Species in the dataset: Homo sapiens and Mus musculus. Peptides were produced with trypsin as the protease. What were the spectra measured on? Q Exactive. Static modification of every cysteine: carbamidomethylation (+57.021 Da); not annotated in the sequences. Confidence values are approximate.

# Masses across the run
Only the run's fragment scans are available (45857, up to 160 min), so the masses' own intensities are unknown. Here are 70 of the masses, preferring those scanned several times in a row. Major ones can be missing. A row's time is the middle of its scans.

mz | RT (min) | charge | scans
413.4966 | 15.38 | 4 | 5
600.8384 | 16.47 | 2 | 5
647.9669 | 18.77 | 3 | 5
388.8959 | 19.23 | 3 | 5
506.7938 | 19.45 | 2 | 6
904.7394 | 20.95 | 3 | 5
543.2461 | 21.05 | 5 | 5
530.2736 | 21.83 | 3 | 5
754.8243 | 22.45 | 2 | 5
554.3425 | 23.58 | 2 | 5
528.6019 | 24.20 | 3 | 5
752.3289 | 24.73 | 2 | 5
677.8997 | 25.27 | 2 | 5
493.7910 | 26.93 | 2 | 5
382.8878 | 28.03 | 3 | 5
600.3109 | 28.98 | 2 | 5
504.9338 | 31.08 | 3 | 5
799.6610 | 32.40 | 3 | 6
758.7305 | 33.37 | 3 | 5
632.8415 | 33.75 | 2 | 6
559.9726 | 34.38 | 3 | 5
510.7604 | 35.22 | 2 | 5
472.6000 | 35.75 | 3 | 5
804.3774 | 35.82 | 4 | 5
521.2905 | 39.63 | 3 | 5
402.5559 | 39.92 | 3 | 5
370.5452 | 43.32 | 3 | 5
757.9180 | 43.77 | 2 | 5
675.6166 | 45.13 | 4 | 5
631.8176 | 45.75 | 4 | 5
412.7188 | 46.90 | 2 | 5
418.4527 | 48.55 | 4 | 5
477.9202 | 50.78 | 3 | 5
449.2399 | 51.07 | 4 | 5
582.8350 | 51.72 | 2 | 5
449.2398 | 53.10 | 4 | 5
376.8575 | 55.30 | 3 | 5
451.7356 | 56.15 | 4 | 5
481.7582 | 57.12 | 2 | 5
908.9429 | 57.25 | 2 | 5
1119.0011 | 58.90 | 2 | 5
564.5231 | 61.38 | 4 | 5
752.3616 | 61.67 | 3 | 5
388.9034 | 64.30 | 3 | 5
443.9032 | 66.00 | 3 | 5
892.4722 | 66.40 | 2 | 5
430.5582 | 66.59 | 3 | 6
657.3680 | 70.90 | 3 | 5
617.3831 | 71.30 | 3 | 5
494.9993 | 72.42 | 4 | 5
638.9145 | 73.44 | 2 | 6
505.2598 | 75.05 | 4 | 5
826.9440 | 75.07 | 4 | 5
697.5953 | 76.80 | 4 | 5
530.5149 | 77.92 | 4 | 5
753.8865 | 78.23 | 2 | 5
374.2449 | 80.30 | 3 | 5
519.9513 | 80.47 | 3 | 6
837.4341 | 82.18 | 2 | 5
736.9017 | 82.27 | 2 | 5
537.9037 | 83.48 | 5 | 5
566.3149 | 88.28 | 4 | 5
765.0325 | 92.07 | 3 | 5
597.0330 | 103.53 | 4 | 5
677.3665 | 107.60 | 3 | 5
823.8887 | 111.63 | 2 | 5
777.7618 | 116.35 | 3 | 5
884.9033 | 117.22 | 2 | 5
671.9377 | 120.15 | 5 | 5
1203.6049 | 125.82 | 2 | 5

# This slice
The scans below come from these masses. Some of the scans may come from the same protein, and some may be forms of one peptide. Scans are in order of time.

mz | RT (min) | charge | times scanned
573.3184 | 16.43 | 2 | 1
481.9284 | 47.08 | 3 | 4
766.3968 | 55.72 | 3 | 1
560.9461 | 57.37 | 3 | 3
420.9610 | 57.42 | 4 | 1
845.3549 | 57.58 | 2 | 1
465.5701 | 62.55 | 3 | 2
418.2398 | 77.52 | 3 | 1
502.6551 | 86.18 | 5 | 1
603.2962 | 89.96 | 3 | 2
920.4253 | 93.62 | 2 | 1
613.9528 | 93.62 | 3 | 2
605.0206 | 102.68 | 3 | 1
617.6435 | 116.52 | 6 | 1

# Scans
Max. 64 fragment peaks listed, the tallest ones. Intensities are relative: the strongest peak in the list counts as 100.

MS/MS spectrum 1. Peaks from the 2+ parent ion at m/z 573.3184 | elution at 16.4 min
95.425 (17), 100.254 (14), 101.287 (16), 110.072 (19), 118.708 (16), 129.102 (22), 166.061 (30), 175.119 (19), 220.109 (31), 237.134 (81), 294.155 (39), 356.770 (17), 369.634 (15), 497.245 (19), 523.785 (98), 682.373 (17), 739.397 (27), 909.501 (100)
Sequence: VHGIGGGHKQR [high, 99%]
Source protein: Large ribosomal subunit protein uL2m (MRPL2, Q5T653)
Peak assignments: 110.07: immonium H; 175.12: y1; 237.13: b2; 294.16: b3; 523.79: y10++; 682.37: y6; 739.40: y7; 909.50: y9

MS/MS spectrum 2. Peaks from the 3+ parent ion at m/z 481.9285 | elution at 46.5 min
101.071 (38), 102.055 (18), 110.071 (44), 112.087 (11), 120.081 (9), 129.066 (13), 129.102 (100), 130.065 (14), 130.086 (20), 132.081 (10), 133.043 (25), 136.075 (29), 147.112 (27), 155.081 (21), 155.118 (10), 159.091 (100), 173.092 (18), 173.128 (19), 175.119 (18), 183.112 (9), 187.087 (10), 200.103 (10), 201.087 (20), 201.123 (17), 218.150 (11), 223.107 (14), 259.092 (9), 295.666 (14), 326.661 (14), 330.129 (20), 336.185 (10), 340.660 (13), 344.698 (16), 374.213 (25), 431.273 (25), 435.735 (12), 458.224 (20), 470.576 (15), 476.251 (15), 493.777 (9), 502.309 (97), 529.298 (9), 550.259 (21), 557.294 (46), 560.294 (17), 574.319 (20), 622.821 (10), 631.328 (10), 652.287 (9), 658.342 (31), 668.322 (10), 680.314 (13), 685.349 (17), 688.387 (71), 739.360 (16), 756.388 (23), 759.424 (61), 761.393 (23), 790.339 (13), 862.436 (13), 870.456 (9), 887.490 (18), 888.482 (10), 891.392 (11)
Sequence: KAEEVQAWAQRK [high, 99%]
Source protein: Small ribosomal subunit protein mS26 (MRPS26, Q9BYN8)
Peak assignments: 101.07: immonium Q; 102.06: immonium E; 112.09: immonium R-NH3; 129.10: y1-H2O; 130.09: y1-NH3; 147.11: y1; 159.09: immonium W; 173.09: int AE-CO; 183.11: b2-NH3; 200.10: int QA; 201.09: int AE; 259.09: int EE; 330.13: int AEE; 336.19: y5-NH3++; 344.70: y5++; 431.27: y3; 435.74: y7-NH3++; 458.22: b4; 476.25: parent-NH3+++; 493.78: y8++; 502.31: y4; 529.30: a5; 557.29: b5; 622.82: y10++; 658.34: y11++; 668.32: b6-NH3; 685.35: b6; 688.39: y5; 739.36: b7-NH3; 756.39: b7; 759.42: y6; 870.46: y7-NH3; 887.49: y7

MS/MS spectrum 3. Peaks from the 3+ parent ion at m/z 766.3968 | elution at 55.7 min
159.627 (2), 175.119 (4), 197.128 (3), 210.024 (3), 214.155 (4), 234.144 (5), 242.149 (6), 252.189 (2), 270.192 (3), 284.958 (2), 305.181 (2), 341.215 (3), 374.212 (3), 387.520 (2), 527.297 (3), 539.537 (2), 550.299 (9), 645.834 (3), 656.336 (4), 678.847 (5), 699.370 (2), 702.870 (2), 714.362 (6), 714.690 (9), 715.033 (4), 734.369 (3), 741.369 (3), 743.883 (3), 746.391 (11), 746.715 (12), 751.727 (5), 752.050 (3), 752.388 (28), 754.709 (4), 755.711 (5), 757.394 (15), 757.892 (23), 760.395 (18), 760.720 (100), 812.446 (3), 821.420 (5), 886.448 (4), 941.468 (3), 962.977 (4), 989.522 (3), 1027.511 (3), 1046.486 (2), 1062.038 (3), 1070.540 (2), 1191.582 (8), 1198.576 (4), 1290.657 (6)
Sequence: LRQEEREQEQRQALEQAR [fairly high, 90%]
Source protein: Small ribosomal subunit protein mS26 (MRPS26, Q9BYN8)
Peak assignments: 175.12: y1; 270.19: b2; 374.21: y3; 527.30: b4; 550.30: y9++; 656.34: b5; 678.85: y11++; 734.37: y12-H2O++; 760.40: parent-H2O+++; 760.72: parent-NH3+++; 812.45: b6; 821.42: y13++; 941.47: b7; 1062.04: b17++; 1198.58: b9
Probable co-eluting peptide: QLVSDEDKAQLASK, 2+, precursor 766.40. Ions: 234.14: y2; 242.15: b2; 305.18: y3; 341.22: b3; 989.52: y9; 1191.58: y11; 1290.66: y12

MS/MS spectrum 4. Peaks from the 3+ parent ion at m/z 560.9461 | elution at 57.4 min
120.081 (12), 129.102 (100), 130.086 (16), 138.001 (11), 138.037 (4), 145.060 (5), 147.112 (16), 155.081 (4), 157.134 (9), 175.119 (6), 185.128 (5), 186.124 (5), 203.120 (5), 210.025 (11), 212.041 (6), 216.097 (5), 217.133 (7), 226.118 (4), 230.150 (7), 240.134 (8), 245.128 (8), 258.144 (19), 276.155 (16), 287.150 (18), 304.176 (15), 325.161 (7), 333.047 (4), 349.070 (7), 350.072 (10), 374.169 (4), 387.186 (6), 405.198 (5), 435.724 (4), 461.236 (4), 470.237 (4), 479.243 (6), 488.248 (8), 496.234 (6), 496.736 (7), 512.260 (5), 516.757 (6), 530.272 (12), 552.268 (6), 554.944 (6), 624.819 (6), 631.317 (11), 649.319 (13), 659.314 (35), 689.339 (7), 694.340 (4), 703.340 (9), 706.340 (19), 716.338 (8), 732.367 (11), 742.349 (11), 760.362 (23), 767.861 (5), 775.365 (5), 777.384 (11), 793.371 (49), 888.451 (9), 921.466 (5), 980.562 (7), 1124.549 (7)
Sequence: FRPEETKSGPFEEK [high, 99%]
Source protein: Large ribosomal subunit protein uL2m (MRPL2, Q5T653)
Peak assignments: 120.08: immonium F; 129.10: y1-H2O; 130.09: y1-NH3; 145.06: int SG; 147.11: y1; 155.08: int GP; 217.13: int PF-CO; 230.15: int TK; 245.13: int PF; 258.14: y2-H2O; 276.16: y2; 287.15: b2-NH3; 304.18: b2; 325.16: y5++; 374.17: int PFE; 387.19: y3-H2O; 405.20: y3; 435.72: b7-H2O++; 461.24: y8++; 479.24: b8-H2O++; 488.25: b8++; 512.26: b4-H2O; 516.76: b9++; 530.27: b4; 552.27: y4; 554.94: parent-H2O+++; 631.32: a5; 649.32: y5; 659.31: b5; 694.34: b12-H2O++; 703.34: b12++; 706.34: y6; 732.37: a6; 742.35: b6-H2O; 760.36: b6; 767.86: b13++; 775.37: y7-H2O; 793.37: y7; 888.45: b7; 921.47: y8

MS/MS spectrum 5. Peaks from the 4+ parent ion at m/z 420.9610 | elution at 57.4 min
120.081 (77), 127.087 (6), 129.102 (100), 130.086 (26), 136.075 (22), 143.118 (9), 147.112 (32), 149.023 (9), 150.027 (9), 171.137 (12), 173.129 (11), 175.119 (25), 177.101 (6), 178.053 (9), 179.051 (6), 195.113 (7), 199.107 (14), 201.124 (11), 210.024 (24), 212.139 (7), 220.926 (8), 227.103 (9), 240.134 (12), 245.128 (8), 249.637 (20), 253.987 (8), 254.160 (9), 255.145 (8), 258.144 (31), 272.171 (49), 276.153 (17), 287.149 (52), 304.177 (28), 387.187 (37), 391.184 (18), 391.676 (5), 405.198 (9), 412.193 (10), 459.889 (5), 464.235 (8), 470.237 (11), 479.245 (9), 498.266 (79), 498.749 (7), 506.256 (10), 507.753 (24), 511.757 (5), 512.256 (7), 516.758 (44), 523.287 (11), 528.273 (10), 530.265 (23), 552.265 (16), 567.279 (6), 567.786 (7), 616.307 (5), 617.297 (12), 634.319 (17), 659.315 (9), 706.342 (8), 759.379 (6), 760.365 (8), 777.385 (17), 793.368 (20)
The same neutral mass as scan 4, at another charge and at about the same time. Recurring here: that scan's b6, b9++, y1, y2, y3, y4, y6 and y7.
Sequence: FRPEETKSGPFEEK [high, 99%]
Source protein: Large ribosomal subunit protein uL2m (MRPL2, Q5T653)
Peak assignments: 120.08: immonium F; 129.10: y1-H2O; 130.09: y1-NH3; 147.11: y1; 199.11: int PE-CO; 227.10: int PE; 245.13: int PF; 254.16: int RP; 258.14: y2-H2O; 276.15: y2; 287.15: b2-NH3; 304.18: b2; 387.19: y3-H2O; 405.20: y3; 459.89: y12+++; 479.25: b8-H2O++; 507.75: b9-H2O++; 511.76: y9++; 512.26: b4-H2O; 516.76: b9++; 530.27: b4; 552.27: y4; 567.28: y10-H2O++; 567.79: y10-H2O++ M+1; 659.32: b5; 706.34: y6; 760.37: b6; 793.37: y7

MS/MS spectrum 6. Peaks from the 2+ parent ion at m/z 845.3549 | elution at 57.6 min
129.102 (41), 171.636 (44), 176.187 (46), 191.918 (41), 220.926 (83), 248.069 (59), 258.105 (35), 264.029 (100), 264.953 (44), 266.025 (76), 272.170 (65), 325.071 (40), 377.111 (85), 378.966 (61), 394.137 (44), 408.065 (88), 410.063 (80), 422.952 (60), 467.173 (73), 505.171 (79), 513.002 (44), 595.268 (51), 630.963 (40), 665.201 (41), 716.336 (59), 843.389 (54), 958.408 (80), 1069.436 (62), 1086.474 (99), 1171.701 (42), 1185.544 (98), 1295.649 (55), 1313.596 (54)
Sequence: CSEQVQDFTKCCK [high, 99%]
Source protein: COX assembly mitochondrial protein homolog (CMC1, Q7Z7K0)
Peak assignments: 129.10: y1-H2O; 248.07: b2; 377.11: b3; 467.17: y3; 505.17: b4; 595.27: y4; 843.39: y6; 958.41: y7; 1069.44: y8-NH3; 1086.47: y8; 1185.54: y9; 1313.60: y10

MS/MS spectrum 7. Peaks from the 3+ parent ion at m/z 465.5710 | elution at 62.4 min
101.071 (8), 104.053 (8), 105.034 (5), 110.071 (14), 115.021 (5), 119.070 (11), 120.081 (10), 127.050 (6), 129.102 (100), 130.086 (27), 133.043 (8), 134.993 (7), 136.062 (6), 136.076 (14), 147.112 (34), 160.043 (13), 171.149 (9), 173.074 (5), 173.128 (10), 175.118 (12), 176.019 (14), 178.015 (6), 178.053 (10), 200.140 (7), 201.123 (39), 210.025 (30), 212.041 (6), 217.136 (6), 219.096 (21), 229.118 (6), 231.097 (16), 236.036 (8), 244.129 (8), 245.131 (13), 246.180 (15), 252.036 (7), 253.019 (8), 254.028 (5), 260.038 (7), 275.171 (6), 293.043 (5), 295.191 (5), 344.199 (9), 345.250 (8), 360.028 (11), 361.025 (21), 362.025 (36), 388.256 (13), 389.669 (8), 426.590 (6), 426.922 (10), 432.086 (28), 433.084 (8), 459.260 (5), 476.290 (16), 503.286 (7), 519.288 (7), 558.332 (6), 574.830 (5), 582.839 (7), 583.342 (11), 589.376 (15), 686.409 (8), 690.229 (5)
Sequence: CCKNSGVLMVVK [fairly high, 90%]
Source protein: COX assembly mitochondrial protein homolog (CMC1, Q7Z7K0)
Peak assignments: 104.05: immonium M; 129.10: y1-H2O; 130.09: y1-NH3; 133.04: a1; 147.11: y1; 173.13: y3++; 246.18: y2; 295.19: y5++; 345.25: y3; 459.26: y4-NH3; 476.29: y4; 589.38: y5; 690.23: b6-NH3

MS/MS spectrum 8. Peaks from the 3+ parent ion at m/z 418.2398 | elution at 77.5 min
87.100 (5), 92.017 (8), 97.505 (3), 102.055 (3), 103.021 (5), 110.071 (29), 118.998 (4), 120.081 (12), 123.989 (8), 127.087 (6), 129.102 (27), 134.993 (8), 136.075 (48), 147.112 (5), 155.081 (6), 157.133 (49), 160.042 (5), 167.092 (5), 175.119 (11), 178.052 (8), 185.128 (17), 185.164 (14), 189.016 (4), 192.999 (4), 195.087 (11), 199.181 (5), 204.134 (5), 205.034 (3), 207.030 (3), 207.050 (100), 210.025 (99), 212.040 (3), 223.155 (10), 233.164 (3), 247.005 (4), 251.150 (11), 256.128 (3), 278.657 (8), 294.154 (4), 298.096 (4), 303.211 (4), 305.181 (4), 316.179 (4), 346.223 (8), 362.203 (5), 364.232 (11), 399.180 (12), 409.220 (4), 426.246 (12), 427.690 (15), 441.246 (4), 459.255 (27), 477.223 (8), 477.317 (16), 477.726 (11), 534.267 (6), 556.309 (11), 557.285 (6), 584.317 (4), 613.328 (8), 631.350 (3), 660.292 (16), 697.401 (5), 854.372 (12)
Sequence: HILLYGPPGTGK [fairly high, 95%]
Source protein: ATPase family AAA domain-containing protein 3B (ATAD3B, Q5T9A4) (or a close relative)
Peak assignments: 110.07: immonium H; 129.10: y1-H2O; 136.08: immonium Y; 147.11: y1; 204.13: y2; 223.16: a2; 251.15: b2; 256.13: int PGT; 278.66: y6++; 305.18: y3; 346.22: b3-H2O; 362.20: y4; 364.23: b3; 441.25: y5-H2O; 459.26: y5; 477.32: b4; 556.31: y6; 613.33: y7; 697.40: b6

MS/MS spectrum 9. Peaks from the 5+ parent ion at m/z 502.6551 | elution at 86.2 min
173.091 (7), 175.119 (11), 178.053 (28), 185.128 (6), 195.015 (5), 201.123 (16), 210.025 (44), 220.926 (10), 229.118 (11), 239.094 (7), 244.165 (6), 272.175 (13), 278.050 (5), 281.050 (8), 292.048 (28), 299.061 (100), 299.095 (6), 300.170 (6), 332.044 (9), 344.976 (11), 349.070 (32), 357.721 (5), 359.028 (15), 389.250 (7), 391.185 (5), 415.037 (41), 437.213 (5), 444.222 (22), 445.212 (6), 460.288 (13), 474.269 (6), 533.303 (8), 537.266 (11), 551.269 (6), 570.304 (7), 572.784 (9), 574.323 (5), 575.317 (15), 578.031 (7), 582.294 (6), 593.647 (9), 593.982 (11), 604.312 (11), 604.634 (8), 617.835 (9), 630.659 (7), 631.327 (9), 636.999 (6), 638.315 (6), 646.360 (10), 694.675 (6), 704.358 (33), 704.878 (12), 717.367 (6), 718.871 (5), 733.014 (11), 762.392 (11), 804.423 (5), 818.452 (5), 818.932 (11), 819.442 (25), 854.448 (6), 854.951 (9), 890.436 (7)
Sequence: ALKDAAEHRELMAWNQAENRR [fairly high, 90%]
Source protein: Small ribosomal subunit protein mS26 (MRPS26, Q9BYN8)
Peak assignments: 175.12: y1; 185.13: b2; 444.22: y7++; 537.27: y8++; 572.78: y9++; 617.84: b11++; 694.68: y17+++; 718.87: b13++; 733.01: y18+++

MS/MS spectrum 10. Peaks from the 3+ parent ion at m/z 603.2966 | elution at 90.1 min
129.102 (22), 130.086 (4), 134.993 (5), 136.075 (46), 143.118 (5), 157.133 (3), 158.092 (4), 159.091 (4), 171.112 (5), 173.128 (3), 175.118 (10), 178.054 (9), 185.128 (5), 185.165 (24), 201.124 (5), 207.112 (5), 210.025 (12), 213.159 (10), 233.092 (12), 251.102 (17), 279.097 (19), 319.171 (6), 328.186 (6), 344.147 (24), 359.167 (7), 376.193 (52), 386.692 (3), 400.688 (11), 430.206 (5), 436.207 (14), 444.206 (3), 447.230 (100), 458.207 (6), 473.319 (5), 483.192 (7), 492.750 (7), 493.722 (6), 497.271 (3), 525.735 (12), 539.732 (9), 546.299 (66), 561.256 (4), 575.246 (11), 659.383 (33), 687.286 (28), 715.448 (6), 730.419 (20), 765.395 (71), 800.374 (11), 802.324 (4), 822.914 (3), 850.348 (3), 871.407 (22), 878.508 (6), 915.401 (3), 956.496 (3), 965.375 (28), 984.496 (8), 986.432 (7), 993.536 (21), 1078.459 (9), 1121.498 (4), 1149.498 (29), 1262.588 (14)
Sequence: YDPCRSADIALVAGGSR [high, 99%]
Source protein: Large ribosomal subunit protein uL2m (MRPL2, Q5T653)
Peak assignments: 136.08: immonium Y; 143.12: int VA-CO; 157.13: int IA-CO; 158.09: y1-NH3; 171.11: int VA; 175.12: y1; 185.13: int IA; 251.10: a2; 279.10: b2; 319.17: y3; 359.17: y4-NH3; 376.19: y4; 430.21: y5-NH3; 447.23: y5; 483.19: b8++; 539.73: b9++; 546.30: y6; 575.25: b10++; 659.38: y7; 687.29: int PCRSAD; 730.42: y8; 765.40: y15++; 822.91: y16++; 850.35: b7; 965.38: b8; 1078.46: b9; 1121.50: a10; 1149.50: b10; 1262.59: b11
Probable co-eluting peptide: LVDYLEGIRK, 2+, precursor 603.35. Ions: 213.16: b2; 328.19: b3; 473.32: y4; 715.45: y6; 878.51: y7; 993.54: y8

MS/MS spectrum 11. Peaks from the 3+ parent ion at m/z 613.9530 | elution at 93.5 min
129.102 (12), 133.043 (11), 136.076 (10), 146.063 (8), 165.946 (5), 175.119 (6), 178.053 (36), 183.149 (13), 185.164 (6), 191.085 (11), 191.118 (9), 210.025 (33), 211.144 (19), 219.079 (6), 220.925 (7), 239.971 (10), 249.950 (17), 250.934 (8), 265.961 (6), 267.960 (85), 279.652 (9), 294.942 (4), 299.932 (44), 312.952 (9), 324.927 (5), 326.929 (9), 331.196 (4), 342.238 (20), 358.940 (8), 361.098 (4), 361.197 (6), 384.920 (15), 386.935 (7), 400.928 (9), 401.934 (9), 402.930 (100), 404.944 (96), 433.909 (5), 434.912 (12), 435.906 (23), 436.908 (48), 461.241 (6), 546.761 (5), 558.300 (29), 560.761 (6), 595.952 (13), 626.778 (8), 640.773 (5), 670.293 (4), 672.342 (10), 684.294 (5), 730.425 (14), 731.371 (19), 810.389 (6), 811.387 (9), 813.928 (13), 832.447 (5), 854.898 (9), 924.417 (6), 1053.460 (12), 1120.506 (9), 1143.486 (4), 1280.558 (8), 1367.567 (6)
Sequence: MSCGGGRPFCPPGHPLL [fairly high, 90%]
Source protein: ATPase family AAA domain-containing protein 3B (ATAD3B, Q5T9A4)
Peak assignments: 133.04: immonium C(cam); 191.09: a2; 219.08: b2; 342.24: y3; 361.10: b3-H2O; 730.43: y7; 731.37: y14++; 811.39: y15++; 854.90: y16++

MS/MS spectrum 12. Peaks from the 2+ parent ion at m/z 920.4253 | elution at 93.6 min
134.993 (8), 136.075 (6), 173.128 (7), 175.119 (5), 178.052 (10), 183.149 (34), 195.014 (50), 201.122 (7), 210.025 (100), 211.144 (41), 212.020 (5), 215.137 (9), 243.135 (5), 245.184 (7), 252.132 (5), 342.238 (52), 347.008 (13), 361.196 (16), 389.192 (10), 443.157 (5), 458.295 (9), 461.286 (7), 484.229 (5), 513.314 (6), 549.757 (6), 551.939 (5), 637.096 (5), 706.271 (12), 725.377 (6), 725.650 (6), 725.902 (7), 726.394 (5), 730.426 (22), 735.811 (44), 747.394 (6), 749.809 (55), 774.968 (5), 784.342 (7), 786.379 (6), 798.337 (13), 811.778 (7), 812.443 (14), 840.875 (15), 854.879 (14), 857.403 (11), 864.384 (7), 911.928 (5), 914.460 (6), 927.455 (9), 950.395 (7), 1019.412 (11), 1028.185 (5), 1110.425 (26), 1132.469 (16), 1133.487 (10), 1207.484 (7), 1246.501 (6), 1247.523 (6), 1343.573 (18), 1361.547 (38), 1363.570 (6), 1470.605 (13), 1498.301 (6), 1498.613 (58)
Sequence: MSCGGGRPFCPPGHPLL [high, 99%]
Source protein: ATPase family AAA domain-containing protein 3B (ATAD3B, Q5T9A4)
Peak assignments: 245.18: y2; 252.13: int PPG; 342.24: y3; 389.19: int PPGH; 461.29: y4-H2O; 706.27: b7; 730.43: y7; 749.81: b14++; 798.34: b15++; 854.88: b16++; 950.40: b9; 1110.43: b10; 1207.48: b11; 1361.55: b13; 1498.61: b14

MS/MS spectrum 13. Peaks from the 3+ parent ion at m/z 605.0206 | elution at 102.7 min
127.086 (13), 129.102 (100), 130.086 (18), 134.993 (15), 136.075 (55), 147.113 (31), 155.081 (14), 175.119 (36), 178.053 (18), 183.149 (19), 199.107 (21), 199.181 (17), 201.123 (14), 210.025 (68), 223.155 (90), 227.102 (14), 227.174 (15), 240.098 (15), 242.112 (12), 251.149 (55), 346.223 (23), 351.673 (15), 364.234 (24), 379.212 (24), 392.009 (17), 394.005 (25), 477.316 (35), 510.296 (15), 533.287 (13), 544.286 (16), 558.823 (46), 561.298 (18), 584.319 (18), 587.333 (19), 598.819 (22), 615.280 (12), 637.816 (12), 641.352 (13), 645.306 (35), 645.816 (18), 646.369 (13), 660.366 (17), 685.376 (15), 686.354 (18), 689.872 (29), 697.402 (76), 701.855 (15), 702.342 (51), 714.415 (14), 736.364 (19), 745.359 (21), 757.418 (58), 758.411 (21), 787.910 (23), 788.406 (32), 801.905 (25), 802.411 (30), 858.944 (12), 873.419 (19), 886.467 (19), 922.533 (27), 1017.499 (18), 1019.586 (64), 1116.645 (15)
Compared with scan 8, this peptide measures about 560.34 Da heavier. Recurring here: scan 8's b2, b3, b4, b6 and y1. Shifted by that mass, divided by the ion's charge: that scan's y4 to 922.53 (y9 here), y5 to 1019.59 (y10 here), y6 to 1116.65 (y11 here), y6++ to 558.82 (y11++ here).
Sequence: HILLYGPPGTGKTLFAK [fairly high, 90%]
Source protein: ATPase family AAA domain-containing protein 3B (ATAD3B, Q5T9A4) (or a close relative)
Peak assignments: 129.10: y1-H2O; 130.09: y1-NH3; 136.08: immonium Y; 147.11: y1; 201.12: y2-NH3; 223.16: a2; 251.15: b2; 346.22: b3-H2O; 364.23: b3; 477.32: b4; 510.30: y10++; 558.82: y11++; 587.33: y12++; 697.40: b6; 922.53: y9; 1019.59: y10; 1116.65: y11

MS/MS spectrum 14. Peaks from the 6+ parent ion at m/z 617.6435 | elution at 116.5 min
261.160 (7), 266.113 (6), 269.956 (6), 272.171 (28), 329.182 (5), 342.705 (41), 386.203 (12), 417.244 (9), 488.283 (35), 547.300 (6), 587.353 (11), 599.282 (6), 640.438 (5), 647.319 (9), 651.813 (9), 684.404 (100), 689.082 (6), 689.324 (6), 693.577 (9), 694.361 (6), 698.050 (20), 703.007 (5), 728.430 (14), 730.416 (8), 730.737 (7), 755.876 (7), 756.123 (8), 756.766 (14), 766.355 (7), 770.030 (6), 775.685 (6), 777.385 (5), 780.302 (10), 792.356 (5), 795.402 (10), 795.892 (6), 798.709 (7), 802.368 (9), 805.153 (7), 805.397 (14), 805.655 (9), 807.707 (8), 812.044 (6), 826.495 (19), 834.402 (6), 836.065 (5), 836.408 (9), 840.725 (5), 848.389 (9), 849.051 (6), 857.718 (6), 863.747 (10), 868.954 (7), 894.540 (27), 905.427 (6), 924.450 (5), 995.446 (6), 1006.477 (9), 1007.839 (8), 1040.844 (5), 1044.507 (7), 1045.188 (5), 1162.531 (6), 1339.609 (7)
Sequence: not identified
Part of the spectrum fits: TVQGPPTSDDIFEREYKYGAHNYHPLPVALER, 6+, precursor 617.48. Ions: 329.18: b3; 386.20: b4; 417.24: y3; 488.28: y4; 587.35: y5; 684.40: y6; 894.54: y8

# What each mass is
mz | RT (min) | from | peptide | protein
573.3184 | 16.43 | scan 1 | VHGIGGGHKQR | MRPL2
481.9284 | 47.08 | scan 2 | KAEEVQAWAQRK | MRPS26
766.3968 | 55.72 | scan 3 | LRQEEREQEQRQALEQAR | MRPS26
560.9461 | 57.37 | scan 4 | FRPEETKSGPFEEK | MRPL2
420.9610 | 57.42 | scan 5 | FRPEETKSGPFEEK | MRPL2
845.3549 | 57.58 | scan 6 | CSEQVQDFTKCCK | CMC1
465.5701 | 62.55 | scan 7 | CCKNSGVLMVVK | CMC1
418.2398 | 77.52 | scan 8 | HILLYGPPGTGK | ATAD3B (or a close relative)
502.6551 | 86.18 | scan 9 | ALKDAAEHRELMAWNQAENRR | MRPS26
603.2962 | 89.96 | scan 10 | YDPCRSADIALVAGGSR | MRPL2
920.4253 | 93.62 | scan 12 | MSCGGGRPFCPPGHPLL | ATAD3B
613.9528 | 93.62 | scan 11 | MSCGGGRPFCPPGHPLL | ATAD3B
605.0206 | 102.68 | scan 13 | HILLYGPPGTGKTLFAK | ATAD3B (or a close relative)
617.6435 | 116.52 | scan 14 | unlabelled | -

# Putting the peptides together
- Scans 1, 4, 5 and 10: 3 peptides of Large ribosomal subunit protein uL2m (MRPL2, Q5T653). These scans cover residues 93-103, 112-125 and 131-147 of its 305 residues.
- Scans 2, 3 and 9: 3 peptides of Small ribosomal subunit protein mS26 (MRPS26, Q9BYN8). These scans cover residues 95-115 and 124-153 of its 205 residues.
- Scans 6 and 7: 2 peptides of COX assembly mitochondrial protein homolog (CMC1, Q7Z7K0). These scans cover residues 31-52 of its 106 residues.
- Scans 8, 11, 12 and 13: 3 peptides of ATPase family AAA domain-containing protein 3B (ATAD3B, Q5T9A4). These scans cover residues 347-363 and 632-648 of its 648 residues. 2 of the peptides could also come from a close relative.